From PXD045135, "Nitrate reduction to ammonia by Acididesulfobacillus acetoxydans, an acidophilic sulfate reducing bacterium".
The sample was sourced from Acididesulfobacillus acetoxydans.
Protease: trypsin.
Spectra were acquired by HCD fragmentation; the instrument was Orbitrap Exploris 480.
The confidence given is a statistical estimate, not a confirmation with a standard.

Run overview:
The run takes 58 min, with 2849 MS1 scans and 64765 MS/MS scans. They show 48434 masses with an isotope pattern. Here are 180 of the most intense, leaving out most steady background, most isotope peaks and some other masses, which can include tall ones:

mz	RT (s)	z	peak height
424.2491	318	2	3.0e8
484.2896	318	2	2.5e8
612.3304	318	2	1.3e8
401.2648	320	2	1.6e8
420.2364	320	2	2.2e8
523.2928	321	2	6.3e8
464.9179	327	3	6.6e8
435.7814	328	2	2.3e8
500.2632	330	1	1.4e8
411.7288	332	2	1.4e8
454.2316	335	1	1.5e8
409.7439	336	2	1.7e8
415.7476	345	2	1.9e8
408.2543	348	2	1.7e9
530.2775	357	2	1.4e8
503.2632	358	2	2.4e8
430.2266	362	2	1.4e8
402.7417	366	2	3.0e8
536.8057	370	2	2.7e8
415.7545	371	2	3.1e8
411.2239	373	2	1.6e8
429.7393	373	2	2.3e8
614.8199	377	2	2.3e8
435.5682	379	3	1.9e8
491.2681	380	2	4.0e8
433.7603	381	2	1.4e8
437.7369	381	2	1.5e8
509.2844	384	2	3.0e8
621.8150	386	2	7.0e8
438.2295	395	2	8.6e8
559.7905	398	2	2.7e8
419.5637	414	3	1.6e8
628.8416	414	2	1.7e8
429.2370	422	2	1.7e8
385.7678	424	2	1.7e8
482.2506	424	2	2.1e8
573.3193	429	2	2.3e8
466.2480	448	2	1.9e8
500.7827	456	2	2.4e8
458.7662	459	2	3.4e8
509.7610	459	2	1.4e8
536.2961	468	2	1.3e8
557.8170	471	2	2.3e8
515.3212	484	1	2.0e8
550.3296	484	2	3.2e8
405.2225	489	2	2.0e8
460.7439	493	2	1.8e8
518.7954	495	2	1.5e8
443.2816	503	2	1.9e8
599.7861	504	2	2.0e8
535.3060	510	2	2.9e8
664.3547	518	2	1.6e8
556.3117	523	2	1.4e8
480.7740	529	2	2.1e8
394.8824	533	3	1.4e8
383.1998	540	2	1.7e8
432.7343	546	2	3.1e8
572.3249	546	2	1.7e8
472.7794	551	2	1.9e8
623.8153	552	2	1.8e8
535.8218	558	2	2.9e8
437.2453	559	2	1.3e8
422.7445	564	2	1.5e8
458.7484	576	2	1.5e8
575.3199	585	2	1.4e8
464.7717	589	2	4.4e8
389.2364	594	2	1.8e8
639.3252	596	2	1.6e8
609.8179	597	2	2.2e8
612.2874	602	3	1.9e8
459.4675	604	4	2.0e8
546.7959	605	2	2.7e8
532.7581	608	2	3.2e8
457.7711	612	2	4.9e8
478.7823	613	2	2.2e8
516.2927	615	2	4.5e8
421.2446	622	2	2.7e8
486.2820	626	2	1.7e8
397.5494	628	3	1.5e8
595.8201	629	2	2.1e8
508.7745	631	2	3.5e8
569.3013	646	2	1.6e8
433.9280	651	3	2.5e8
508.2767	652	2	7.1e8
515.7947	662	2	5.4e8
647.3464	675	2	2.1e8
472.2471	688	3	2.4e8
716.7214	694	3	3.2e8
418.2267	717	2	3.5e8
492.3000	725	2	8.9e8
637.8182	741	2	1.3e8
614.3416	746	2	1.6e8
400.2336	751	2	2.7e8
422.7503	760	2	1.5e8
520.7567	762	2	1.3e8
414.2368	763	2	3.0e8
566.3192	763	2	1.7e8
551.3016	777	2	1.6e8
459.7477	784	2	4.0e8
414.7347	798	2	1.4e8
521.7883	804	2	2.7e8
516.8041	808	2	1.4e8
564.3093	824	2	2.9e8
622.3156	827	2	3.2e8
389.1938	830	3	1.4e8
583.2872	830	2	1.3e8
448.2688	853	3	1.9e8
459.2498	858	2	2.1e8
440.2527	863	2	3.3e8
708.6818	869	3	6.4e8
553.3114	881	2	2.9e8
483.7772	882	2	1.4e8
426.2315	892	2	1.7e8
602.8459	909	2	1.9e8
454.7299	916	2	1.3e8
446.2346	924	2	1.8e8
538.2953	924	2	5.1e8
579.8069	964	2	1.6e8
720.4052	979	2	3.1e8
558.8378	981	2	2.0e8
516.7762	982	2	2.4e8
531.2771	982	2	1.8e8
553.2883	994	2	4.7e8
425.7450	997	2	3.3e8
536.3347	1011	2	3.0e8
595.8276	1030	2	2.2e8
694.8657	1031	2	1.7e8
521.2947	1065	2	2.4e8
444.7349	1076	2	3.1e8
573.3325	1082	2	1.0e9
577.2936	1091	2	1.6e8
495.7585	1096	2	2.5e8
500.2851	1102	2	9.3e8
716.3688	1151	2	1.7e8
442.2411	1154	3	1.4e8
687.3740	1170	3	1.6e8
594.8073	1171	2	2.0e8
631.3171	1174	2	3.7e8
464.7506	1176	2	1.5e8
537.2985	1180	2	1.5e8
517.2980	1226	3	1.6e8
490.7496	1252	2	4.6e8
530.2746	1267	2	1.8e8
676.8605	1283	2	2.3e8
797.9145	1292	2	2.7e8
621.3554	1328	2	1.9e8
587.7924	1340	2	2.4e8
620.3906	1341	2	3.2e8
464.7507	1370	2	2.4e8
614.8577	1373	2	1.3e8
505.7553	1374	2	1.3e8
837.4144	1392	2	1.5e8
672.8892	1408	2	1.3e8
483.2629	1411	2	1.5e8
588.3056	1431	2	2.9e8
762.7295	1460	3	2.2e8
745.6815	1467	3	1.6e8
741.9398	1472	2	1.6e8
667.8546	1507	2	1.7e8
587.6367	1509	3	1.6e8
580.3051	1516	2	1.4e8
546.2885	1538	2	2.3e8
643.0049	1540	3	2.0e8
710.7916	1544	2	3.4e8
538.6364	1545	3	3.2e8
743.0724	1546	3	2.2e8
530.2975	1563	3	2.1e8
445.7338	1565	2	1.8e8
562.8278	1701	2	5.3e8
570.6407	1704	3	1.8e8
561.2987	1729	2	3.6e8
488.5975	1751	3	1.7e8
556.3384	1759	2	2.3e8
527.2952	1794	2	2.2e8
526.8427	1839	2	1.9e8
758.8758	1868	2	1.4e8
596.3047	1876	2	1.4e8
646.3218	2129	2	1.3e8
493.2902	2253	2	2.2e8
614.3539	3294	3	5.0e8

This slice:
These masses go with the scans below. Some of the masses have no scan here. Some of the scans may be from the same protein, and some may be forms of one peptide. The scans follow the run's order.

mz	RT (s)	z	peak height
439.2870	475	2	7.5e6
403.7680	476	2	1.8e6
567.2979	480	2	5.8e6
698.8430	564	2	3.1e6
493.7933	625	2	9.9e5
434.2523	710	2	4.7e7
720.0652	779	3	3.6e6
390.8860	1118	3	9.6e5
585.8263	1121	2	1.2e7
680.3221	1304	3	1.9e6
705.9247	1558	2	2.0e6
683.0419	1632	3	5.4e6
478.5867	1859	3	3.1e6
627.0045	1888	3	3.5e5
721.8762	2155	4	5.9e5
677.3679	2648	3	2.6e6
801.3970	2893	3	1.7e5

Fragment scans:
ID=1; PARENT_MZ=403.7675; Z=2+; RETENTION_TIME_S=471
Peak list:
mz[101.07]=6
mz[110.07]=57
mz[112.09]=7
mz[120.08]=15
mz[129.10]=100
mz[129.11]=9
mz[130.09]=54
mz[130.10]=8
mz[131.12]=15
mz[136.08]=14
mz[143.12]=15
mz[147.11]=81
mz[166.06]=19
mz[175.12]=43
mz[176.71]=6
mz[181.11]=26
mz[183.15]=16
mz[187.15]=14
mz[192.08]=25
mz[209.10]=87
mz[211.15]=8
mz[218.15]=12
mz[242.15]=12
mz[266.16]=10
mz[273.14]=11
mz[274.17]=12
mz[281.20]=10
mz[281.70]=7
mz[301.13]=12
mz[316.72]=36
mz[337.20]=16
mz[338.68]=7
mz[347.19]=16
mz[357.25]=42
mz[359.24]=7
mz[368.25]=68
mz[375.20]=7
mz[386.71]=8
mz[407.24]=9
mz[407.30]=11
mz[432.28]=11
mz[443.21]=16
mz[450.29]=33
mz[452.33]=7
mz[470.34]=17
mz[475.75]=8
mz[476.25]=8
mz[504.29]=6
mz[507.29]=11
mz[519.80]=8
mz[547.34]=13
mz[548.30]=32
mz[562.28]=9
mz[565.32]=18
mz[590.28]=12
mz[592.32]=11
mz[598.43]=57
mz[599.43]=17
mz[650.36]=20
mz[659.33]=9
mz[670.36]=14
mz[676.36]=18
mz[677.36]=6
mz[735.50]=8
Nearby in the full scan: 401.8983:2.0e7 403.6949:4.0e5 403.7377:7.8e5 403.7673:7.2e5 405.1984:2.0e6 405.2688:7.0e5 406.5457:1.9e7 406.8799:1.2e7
Identified fragments:
110.07  imm. H
129.10  y1-18
130.09  y1-17
147.11  y1
181.11  a2
183.15  internal LP-28
209.10  b2
211.15  internal LP
266.16  internal HK
274.17  b5^2+
337.20  b3
357.25  y3
368.25  y6^2+
432.28  b4-18
450.29  b4
452.33  y4-18
470.34  y4
547.34  b5
598.43  y5
735.50  y6
Putative peptide: AHKLPIK
Match confidence: very strong, 99%
Alternatives: none found
Source protein: Large ribosomal subunit protein uL16 (rplP, A0A8S0W1Z0)

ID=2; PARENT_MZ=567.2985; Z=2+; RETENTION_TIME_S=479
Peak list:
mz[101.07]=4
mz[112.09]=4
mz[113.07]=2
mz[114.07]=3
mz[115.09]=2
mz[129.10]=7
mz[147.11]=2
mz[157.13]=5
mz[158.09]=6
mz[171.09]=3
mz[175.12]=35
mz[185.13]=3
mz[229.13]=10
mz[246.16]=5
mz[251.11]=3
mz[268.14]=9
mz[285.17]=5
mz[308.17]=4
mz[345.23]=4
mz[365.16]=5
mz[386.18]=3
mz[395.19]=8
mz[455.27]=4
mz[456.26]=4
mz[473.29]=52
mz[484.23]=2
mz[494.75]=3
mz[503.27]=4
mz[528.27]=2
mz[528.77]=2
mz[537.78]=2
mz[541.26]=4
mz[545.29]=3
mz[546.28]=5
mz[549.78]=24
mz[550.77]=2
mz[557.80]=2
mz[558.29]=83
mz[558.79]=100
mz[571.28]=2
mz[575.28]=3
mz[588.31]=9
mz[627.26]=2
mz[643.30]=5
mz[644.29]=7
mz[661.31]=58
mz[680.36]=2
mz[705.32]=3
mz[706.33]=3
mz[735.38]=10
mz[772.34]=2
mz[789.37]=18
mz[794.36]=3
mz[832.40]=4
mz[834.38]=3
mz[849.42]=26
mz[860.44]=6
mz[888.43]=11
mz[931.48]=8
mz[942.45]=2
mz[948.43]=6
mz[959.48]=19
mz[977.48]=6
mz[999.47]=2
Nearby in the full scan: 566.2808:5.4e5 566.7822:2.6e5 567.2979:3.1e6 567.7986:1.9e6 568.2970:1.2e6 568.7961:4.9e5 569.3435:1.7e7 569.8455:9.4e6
Identified fragments:
101.07  a1
112.09  imm. R-17
158.09  y1-17
175.12  y1
229.13  y2-17
246.16  y2
268.14  b2-17
285.17  b2
345.23  y3
386.18  b6-18^2+
395.19  b6^2+
455.27  y4-18
456.26  y4-17
473.29  y4
494.75  y8-17^2+
503.27  y8^2+
528.27  b4-18
546.28  b4
558.29  precursor-18^2+
558.79  precursor-17^2+
571.28  y5-17
588.31  y5
643.30  b5-18
661.31  b5
735.38  y6
772.34  b6-17
789.37  b6
832.40  y7-17
849.42  y7
860.44  a7
888.43  b7
931.48  a8
942.45  b8-17
959.48  b8
Putative peptide: QRNFDQVAR
Match confidence: very strong, 99%
Alternatives: none found
Source protein: Ribonuclease TTHA0252 (DEACI_2522, A0A8S0WGF7)

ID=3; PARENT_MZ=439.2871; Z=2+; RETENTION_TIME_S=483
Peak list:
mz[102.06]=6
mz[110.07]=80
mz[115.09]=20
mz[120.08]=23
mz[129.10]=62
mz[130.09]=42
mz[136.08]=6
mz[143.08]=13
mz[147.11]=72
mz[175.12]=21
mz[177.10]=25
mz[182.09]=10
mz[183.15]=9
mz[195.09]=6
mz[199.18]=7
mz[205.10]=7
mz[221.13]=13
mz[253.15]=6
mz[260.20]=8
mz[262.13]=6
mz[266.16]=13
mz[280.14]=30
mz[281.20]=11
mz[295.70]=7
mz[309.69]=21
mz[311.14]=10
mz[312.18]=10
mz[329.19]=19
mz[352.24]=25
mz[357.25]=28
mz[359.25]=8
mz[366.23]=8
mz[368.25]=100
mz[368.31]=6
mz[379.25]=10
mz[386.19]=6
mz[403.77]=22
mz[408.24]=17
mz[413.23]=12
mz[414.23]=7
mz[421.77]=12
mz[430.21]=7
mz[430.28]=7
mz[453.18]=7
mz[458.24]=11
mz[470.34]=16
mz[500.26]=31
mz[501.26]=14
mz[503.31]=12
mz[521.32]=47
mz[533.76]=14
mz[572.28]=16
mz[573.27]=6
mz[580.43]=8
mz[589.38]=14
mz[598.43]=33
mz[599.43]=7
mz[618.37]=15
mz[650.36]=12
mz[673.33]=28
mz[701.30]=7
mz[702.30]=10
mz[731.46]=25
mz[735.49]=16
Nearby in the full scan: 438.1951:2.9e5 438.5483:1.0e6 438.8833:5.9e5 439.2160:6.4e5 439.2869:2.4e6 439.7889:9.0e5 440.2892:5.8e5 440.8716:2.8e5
Against scan 1, this peptide measures about 71.04 Da heavier. The two peak together, so the shorter may have broken off the longer in the ion source. The peaks in common include scan 1's y1, y3, y4, y5, y6 and y6^2+. Shifted by that mass, divided by the ion's charge: that scan's b2 to 280.14 (b3 here), b3 to 408.24 (b4 here), b4 to 521.32 (b5 here), b5 to 618.37 (b6 here), b5^2+ to 309.69 (b6^2+ here).
Identified fragments:
110.07  imm. H
115.09  a2
129.10  y1-18
130.09  y1-17
143.08  b2
147.11  y1
260.20  y2
262.13  b3-18
266.16  internal HK
280.14  b3
309.69  b6^2+
357.25  y3
366.23  b7^2+
368.25  y6^2+
379.25  internal HKL
403.77  y7^2+
408.24  b4
430.28  precursor-18^2+
470.34  y4
503.31  b5-18
521.32  b5
598.43  y5
618.37  b6
731.46  b7
735.49  y6
Putative peptide: AAHKLPIK
Match confidence: very strong, 99%
Alternatives: none found
Source protein: Large ribosomal subunit protein uL16 (rplP, A0A8S0W1Z0)

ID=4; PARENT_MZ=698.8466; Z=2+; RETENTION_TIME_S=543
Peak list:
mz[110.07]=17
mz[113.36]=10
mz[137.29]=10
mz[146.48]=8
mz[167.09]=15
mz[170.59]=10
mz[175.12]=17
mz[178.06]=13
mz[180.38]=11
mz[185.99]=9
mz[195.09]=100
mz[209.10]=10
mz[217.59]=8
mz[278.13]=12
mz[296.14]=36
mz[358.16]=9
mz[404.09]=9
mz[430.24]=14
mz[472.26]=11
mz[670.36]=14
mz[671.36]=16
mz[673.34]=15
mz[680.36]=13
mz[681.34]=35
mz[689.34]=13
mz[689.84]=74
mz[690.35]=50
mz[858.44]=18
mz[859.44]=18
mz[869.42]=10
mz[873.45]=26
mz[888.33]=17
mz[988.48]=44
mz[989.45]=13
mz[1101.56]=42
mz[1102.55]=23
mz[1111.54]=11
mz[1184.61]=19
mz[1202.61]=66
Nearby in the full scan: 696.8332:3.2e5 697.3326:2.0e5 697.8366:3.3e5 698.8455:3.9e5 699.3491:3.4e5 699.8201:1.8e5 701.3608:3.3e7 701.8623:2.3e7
Identified fragments:
110.07  imm. H
167.09  a2
175.12  y1
195.09  b2
278.13  b3-18
296.14  b3
430.24  y4
673.34  y6
689.84  precursor-18^2+
873.45  y8
988.48  y9
1101.56  y10
1184.61  y11-18
1202.61  y11
Putative peptide: GHTLDTVNEASPR
Match confidence: very strong, 99%
Alternatives: none found
Source protein: DNA repair protein RecO (recO, A0A8S0XDF5)

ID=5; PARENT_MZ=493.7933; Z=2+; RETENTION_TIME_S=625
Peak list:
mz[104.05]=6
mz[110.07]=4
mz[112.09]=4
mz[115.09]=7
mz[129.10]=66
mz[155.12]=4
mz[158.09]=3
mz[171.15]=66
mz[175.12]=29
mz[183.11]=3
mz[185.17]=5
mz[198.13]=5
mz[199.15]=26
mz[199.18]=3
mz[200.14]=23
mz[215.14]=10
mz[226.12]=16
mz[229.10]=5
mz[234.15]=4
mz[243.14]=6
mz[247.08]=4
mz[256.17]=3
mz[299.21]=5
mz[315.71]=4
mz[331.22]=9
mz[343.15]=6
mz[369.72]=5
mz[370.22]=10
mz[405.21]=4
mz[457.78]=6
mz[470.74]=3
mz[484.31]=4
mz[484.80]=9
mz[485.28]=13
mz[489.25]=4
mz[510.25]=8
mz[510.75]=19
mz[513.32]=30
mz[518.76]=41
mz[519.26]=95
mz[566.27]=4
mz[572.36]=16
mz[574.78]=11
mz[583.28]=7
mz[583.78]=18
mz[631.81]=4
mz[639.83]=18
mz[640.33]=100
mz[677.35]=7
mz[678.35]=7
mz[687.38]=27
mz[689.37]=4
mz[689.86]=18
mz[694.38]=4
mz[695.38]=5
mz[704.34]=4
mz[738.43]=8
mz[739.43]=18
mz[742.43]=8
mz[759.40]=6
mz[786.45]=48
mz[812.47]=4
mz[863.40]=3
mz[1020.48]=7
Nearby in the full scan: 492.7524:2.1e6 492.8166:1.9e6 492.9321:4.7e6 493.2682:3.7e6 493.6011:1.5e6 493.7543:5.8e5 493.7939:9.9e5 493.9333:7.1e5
Identified fragments: nothing assigned
Putative peptide: not identified

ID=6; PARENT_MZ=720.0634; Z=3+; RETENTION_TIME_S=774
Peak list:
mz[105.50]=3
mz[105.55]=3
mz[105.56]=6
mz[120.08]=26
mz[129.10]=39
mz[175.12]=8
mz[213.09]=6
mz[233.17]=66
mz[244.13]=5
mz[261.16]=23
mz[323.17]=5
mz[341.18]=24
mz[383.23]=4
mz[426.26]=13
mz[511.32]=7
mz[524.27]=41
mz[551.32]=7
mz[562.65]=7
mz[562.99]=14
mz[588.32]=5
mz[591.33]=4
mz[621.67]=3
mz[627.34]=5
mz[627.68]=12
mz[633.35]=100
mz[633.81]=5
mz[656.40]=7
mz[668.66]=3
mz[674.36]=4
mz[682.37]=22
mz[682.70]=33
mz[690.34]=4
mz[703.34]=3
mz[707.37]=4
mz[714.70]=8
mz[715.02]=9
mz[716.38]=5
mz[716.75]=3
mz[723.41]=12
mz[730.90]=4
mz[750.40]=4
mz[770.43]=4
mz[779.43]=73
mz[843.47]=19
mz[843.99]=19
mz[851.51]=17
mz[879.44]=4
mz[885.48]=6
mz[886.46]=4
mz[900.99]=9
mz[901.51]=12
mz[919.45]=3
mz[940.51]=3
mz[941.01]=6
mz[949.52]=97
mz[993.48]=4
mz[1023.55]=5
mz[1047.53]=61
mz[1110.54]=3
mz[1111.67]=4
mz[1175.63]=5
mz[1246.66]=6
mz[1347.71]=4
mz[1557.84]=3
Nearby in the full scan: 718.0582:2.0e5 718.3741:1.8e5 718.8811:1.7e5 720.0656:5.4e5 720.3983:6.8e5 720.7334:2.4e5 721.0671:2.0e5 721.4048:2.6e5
Identified fragments:
120.08  imm. F
129.10  y1-18
213.09  internal PD
233.17  a2
244.13  internal DK
261.16  b2
341.18  b6-17^2+
383.23  internal PITA
511.32  internal PITAK
524.27  y10^2+
551.32  internal PDKPI
588.32  y11^2+
633.35  y18^3+
674.36  y13^2+
682.37  y19^3+
682.70  y19^3+ 13C
730.90  y14^2+
750.40  y7
770.43  y15-18^2+
779.43  y15^2+
843.47  y16^2+
879.44  y8
900.99  y17^2+
940.51  y18-18^2+
941.01  y18-17^2+
949.52  y18^2+
1047.53  y10
1111.67  b10
1175.63  y11
1246.66  y12
1347.71  y13
1557.84  y15
Putative peptide: IFPDKPITAKPAETR(me)MGSGK
Match confidence: moderate, 75%
Alternatives: none found
Source protein: Large ribosomal subunit protein uL16 (rplP, A0A8S0W1Z0), if the peptide is right

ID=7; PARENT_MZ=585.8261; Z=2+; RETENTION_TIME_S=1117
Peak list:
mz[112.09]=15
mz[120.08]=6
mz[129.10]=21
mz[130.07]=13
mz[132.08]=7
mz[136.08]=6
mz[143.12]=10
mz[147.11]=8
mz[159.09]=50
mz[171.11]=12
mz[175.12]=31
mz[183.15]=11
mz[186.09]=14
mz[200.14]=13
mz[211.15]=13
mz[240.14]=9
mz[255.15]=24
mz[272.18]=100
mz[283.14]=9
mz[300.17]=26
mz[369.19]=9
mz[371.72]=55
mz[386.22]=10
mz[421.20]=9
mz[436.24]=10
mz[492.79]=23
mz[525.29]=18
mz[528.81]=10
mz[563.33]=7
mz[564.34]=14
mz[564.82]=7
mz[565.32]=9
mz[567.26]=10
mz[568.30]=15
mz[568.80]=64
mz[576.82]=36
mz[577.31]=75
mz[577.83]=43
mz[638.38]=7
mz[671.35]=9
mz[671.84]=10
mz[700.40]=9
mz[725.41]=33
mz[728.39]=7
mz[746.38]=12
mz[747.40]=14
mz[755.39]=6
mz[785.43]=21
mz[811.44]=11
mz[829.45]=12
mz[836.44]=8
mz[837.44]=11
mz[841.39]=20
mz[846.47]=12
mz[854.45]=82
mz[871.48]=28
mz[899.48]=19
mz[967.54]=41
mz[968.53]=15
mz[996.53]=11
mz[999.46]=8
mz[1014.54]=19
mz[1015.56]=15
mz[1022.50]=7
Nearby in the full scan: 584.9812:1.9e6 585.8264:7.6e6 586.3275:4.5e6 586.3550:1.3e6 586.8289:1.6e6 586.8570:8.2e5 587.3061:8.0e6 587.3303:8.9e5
Identified fragments:
112.09  imm. R-17
159.09  imm. W
175.12  y1
255.15  y2-17
272.18  y2
300.17  b2
369.19  y3-17
371.72  y6^2+
386.22  y3
436.24  y7^2+
492.79  y8^2+
525.29  y4-17
576.82  precursor-18^2+
577.31  precursor-17^2+
638.38  y5-17
725.41  y6-17
785.43  b6
854.45  y7-17
871.48  y7
899.48  b7
967.54  y8-17
968.53  a8
996.53  b8
Putative peptide: WLESLRNPR
Match confidence: very strong, 99%
Alternatives: none found
Source protein: Ribonuclease TTHA0252 (DEACI_2522, A0A8S0WGF7)

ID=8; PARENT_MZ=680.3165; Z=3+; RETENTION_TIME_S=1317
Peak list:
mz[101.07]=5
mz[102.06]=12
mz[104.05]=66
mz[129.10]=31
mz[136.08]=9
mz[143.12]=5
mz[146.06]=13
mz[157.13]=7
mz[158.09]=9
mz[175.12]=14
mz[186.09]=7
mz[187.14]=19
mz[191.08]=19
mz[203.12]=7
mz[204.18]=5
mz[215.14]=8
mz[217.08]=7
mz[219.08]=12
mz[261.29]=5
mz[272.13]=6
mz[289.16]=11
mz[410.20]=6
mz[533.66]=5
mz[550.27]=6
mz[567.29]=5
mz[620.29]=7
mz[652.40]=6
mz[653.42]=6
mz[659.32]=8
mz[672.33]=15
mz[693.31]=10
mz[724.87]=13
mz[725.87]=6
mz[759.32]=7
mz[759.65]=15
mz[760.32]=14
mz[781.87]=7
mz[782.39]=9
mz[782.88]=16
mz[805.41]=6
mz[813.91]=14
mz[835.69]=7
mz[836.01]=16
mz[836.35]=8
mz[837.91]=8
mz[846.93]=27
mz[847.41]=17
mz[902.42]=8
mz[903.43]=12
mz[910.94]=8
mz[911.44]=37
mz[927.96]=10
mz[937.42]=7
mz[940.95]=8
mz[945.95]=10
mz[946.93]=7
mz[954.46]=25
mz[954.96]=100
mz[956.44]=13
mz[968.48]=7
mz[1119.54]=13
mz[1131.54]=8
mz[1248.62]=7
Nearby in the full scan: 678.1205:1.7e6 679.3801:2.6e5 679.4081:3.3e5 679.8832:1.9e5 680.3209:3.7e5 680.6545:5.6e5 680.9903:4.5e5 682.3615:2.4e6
Identified fragments: nothing assigned
Putative peptide: no confident match

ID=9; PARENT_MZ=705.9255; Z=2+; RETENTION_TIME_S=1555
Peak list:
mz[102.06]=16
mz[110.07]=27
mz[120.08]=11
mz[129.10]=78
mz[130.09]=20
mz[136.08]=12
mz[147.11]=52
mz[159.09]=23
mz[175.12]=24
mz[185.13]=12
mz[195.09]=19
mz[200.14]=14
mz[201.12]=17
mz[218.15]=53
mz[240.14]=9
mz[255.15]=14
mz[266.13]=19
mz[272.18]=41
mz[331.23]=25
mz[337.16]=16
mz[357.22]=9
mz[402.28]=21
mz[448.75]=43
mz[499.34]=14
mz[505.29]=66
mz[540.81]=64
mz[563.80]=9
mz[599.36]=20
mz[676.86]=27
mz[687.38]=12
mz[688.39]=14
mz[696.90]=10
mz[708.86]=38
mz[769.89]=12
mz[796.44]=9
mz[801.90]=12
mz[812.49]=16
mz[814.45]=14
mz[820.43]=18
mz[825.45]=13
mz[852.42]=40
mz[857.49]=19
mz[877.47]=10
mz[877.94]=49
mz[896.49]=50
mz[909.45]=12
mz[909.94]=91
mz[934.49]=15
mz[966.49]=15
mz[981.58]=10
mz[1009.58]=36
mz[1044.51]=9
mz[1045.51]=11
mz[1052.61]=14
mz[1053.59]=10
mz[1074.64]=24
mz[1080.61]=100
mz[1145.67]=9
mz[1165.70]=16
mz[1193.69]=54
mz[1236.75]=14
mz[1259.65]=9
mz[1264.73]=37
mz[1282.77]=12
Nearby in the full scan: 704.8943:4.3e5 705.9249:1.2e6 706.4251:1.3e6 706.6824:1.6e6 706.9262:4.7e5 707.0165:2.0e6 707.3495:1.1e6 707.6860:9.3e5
Identified fragments:
102.06  imm. E
129.10  y1-18
130.09  y1-17
147.11  y1
185.13  internal AL
200.14  y2-18
201.12  b2
218.15  y2
331.23  y3
402.28  y4
448.75  b8^2+
505.29  b9^2+
540.81  b10^2+
599.36  b5
812.49  y8
825.45  b7
896.49  b8
981.58  a9
1009.58  b9
1080.61  b10
1165.70  a11
1193.69  b11
1236.75  a12
1264.73  b12
Putative peptide: SLRLEPEALALAK
Match confidence: very strong, 99%
Alternatives: none found
Source protein: DGC (DEACI_1462, A0A8S0WYJ3)

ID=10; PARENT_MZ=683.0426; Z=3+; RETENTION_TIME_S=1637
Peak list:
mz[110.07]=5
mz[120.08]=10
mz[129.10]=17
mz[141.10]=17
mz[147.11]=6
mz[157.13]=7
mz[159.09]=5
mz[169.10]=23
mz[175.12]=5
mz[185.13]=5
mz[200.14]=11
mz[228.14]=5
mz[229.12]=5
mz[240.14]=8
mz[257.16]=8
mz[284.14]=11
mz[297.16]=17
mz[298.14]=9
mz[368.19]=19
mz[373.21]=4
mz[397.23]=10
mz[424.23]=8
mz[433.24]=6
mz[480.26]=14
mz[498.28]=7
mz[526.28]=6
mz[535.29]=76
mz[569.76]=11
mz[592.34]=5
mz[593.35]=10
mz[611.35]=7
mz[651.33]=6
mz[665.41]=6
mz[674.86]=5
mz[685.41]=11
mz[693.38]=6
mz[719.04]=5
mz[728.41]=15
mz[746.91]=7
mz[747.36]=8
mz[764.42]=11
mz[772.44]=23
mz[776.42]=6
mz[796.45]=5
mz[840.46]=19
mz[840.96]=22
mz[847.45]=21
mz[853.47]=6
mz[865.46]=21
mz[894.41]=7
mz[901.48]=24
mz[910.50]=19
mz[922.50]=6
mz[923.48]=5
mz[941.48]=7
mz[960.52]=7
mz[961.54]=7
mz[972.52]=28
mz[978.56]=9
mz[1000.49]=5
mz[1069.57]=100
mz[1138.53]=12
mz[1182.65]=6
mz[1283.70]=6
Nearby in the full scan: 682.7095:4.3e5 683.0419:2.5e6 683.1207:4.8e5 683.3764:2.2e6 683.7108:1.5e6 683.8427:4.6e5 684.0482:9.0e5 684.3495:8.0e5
Identified fragments:
129.10  y1-18
141.10  a2
147.11  y1
159.09  imm. W
169.10  b2
240.14  b3
284.14  internal PW
297.16  internal PAQ
298.14  internal PAE
368.19  b4
373.21  y3
397.23  internal PWL
526.28  y10-18^2+
535.29  y10^2+
611.35  y5-17
651.33  b6
685.41  y6
693.38  internal PAQPWL
764.42  b7
772.44  y7
840.46  y15^2+
840.96  y15^2+ 13C
847.45  b8-18
865.46  b8
901.48  y8
972.52  y9
978.56  b9
1069.57  y10
1182.65  y11
1283.70  y12
Putative peptide: APAQPWLTIPAESGVRPEK
Match confidence: very strong, 98%
Alternatives: none found
Source protein: Ribonuclease TTHA0252 (DEACI_2522, A0A8S0WGF7)

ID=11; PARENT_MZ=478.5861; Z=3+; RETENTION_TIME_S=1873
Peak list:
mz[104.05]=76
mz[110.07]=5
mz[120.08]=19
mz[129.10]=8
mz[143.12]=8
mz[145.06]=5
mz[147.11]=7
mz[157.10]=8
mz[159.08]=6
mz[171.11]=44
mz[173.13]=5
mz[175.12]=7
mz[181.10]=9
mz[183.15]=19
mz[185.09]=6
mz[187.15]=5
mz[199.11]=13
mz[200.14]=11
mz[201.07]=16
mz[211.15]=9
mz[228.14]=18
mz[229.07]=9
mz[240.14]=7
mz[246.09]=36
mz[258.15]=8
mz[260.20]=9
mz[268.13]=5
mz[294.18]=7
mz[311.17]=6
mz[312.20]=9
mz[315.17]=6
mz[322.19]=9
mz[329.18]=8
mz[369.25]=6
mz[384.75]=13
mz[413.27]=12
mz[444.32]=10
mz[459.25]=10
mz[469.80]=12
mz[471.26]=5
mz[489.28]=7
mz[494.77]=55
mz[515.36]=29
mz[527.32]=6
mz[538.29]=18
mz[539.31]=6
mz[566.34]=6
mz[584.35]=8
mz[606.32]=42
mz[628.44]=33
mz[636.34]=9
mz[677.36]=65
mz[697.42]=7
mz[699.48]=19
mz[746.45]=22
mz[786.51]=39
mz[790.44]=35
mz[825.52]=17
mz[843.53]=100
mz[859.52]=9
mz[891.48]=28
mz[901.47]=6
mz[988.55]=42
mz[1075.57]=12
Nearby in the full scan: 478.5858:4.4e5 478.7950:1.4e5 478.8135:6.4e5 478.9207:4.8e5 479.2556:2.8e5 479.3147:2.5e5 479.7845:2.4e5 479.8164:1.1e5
Identified fragments:
104.05  imm. M
110.07  imm. H
120.08  imm. F
157.10  internal SP-28
175.12  y1
181.10  internal PT-18
185.09  internal SP
199.11  internal PT
200.14  internal NL-28
228.14  internal NL
229.07  b2-17
246.09  b2
294.18  internal PTL-18
312.20  internal PTL
315.17  internal NLS
322.19  y2
459.25  y3
494.77  y8^2+
538.29  y9^2+
606.32  y4
677.36  y5
790.44  y6
891.48  y7
988.55  y8
1075.57  y9
Putative peptide: MNLSPTLAFHFR
Match confidence: very strong, 99%
Alternatives: none found
Source protein: Ribonuclease TTHA0252 (DEACI_2522, A0A8S0WGF7)
Further peaks fit a co-eluting peptide: IGSALAALLK [z=2] - y1 147.11, b2 171.11, b3 258.15, y2 260.20, b4 329.18, y4 444.32, y5 515.36, b7 584.35, y6 628.44, y7 699.48, y8 786.51, y9 843.53

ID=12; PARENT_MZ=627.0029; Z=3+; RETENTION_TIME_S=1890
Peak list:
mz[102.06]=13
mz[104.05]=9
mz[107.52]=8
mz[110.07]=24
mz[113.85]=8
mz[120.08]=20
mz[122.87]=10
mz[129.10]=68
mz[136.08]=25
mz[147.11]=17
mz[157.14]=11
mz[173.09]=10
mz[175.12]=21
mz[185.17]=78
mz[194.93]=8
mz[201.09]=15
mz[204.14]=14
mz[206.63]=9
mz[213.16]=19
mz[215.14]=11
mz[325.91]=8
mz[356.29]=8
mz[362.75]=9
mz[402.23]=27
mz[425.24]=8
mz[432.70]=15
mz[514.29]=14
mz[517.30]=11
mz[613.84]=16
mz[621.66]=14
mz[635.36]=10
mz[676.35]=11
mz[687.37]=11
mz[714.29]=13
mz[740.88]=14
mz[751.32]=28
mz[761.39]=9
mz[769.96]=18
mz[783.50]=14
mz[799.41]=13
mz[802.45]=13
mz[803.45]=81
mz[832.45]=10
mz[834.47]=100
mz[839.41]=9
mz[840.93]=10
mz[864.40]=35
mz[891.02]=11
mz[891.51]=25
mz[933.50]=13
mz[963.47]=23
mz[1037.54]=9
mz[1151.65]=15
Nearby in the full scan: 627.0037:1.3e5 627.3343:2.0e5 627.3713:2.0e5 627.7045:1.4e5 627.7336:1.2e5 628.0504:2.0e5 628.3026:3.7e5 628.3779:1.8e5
Identified fragments:
102.06  imm. E
110.07  imm. H
120.08  imm. F
175.12  y1
402.23  y7^2+
432.70  b9^2+
635.36  y5
751.32  b8
803.45  y7
864.40  b9
963.47  b10
Putative peptide: DAHQAGGNLVIPAFAIER
Match confidence: strong, 90%
Alternatives: none found
Source protein: Ribonuclease TTHA0252 (DEACI_2522, A0A8S0WGF7)

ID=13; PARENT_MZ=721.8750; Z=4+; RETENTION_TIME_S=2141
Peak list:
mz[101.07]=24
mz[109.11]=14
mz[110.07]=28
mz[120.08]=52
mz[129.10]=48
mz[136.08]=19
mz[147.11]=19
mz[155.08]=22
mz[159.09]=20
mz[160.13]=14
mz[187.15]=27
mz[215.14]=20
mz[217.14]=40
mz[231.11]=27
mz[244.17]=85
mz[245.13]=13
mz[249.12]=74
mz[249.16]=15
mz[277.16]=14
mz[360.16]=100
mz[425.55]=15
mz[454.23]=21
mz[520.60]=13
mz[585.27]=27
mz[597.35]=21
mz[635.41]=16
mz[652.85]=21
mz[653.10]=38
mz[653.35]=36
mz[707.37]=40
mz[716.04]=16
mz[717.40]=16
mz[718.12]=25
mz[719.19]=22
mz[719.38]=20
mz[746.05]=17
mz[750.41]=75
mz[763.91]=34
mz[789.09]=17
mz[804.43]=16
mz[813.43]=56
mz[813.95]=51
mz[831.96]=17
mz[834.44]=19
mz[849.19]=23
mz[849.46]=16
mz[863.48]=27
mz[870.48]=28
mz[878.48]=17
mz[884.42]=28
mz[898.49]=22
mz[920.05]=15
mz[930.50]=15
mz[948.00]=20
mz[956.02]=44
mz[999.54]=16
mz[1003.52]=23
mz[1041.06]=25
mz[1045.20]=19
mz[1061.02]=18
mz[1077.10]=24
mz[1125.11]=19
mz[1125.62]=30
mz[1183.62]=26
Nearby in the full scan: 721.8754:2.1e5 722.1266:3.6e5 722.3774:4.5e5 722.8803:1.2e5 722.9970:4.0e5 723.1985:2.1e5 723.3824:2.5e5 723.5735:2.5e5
Identified fragments:
110.07  imm. H
120.08  imm. F
129.10  y1-18
147.11  y1
244.17  y2
249.12  a2
360.16  internal PFD
454.23  internal PAGID
585.27  internal PFDPAG
652.85  y25^4+
653.10  y25^4+ 13C
653.35  y25^4+ 13C2
707.37  y13^2+
750.41  y22^3+
763.91  y14^2+
804.43  y15-18^2+
849.46  y8-17
898.49  y17^2+
956.02  y18^2+
1041.06  y20^2+
1125.11  y22^2+
Putative peptide: EFPFDPAGIDAVVLTHAHTDHSGLIPK
Match confidence: strong, 90%
Alternatives: none found
Source protein: Ribonuclease TTHA0252 (DEACI_2522, A0A8S0WGF7)

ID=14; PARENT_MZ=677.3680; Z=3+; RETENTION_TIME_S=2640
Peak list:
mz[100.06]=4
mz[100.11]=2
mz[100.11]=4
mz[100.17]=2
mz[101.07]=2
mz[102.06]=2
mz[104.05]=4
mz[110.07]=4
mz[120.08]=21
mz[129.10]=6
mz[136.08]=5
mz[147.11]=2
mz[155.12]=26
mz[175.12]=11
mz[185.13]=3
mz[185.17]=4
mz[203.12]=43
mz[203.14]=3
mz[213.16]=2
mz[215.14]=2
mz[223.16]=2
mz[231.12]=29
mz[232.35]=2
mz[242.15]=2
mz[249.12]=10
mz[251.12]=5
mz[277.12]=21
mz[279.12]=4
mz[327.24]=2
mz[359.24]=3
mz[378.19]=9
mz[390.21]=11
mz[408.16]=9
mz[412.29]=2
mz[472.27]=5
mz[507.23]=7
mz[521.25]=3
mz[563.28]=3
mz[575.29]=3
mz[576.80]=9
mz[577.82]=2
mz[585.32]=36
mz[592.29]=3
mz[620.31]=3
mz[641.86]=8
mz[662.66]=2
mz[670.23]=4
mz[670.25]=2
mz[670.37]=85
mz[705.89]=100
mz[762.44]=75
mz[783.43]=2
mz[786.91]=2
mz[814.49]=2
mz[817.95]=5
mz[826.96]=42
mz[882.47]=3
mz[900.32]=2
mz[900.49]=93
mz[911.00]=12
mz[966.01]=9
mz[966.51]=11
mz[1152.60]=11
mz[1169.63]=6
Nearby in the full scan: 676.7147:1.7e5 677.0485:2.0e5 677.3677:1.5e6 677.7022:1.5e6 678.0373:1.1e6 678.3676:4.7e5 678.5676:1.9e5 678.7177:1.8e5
Identified fragments:
102.06  imm. E
104.05  imm. M
120.08  imm. F
175.12  y1
185.13  internal LA
203.12  a2
231.12  b2
242.15  internal LAG
249.12  internal FE-28
277.12  internal FE
359.24  y3
378.19  b3
390.21  internal FEL
408.16  internal MFE
472.27  y8^2+
507.23  b4
521.25  internal MFEL
576.80  y10-17^2+
585.32  y10^2+
620.31  b5
641.86  y11^2+
670.37  y12^2+
705.89  y13^2+
762.44  y14^2+
814.49  y7
817.95  y15-18^2+
826.96  y15^2+
900.49  y16^2+
966.01  y17^2+
966.51  y17^2+ 13C
1152.60  y10-17
1169.63  y10
Putative peptide: VMFELAGIPEEVAREALR
Match confidence: very strong, 99%
Alternatives: none found
Source protein: Large ribosomal subunit protein uL16 (rplP, A0A8S0W1Z0)

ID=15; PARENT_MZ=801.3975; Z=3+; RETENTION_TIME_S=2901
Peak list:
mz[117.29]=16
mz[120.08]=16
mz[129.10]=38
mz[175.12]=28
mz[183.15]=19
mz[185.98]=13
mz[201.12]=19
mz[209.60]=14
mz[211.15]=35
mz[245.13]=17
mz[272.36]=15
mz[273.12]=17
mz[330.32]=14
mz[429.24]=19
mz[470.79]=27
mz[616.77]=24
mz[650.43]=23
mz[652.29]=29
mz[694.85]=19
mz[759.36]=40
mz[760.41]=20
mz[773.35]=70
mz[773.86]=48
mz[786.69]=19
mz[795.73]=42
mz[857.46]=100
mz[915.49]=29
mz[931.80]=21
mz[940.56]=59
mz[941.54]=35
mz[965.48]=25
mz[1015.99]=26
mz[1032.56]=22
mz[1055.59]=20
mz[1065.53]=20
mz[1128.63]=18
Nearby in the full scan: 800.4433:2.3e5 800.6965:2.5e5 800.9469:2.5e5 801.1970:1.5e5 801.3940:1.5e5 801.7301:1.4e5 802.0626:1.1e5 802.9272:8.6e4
Identified fragments:
120.08  imm. F
175.12  y1
273.12  b3
429.24  y7^2+
760.41  y6
857.46  y7
965.48  y17^2+
1015.99  y18^2+
1065.53  y19^2+
Putative peptide: GNTVTFGEFGLAALEPAWITNR and a potassium ion in place of a proton (+37.956 Da), position not fixed by the fragments
Match confidence: weak, 40%
Alternatives: none found
Source protein: Large ribosomal subunit protein uL16 (rplP, A0A8S0W1Z0), if the peptide is right

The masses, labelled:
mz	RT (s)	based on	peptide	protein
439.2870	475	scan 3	AAHKLPIK	rplP
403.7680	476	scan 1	AHKLPIK	rplP
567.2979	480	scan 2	QRNFDQVAR	Ribonuclease TTHA0252 (A0A8S0WGF7)
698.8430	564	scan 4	GHTLDTVNEASPR	recO
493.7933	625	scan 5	not assigned	-
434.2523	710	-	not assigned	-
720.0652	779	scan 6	IFPDKPITAKPAETR(me)MGSGK (uncertain)	rplP, if the peptide is right
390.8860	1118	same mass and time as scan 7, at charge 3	WLESLRNPR	Ribonuclease TTHA0252 (A0A8S0WGF7)
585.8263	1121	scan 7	WLESLRNPR	Ribonuclease TTHA0252 (A0A8S0WGF7)
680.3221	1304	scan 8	not assigned	-
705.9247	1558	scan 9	SLRLEPEALALAK	DGC (A0A8S0WYJ3)
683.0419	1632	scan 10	APAQPWLTIPAESGVRPEK	Ribonuclease TTHA0252 (A0A8S0WGF7)
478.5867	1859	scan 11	MNLSPTLAFHFR	Ribonuclease TTHA0252 (A0A8S0WGF7)
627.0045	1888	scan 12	DAHQAGGNLVIPAFAIER	Ribonuclease TTHA0252 (A0A8S0WGF7)
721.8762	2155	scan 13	EFPFDPAGIDAVVLTHAHTDHSGLIPK	Ribonuclease TTHA0252 (A0A8S0WGF7)
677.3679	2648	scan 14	VMFELAGIPEEVAREALR	rplP
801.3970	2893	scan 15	GNTVTFGEFGLAALEPAWITNR with a potassium ion in place of a proton (+37.956 Da) (unlocalised) (only a guess)	rplP, if the peptide is right

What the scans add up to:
- Scans 1, 3 and 14: 3 peptides of Large ribosomal subunit protein uL16 (rplP, A0A8S0W1Z0). These scans cover residues 102-119 and 121-128 of its 145 residues. Scans 6 and 15 may belong here too.
- Scans 2, 7, 10, 11, 12 and 13: 6 peptides of Ribonuclease TTHA0252 (DEACI_2522, A0A8S0WGF7). These scans cover residues 46-72, 147-158, 235-252, 471-489, 542-550 and 558-566 of its 568 residues.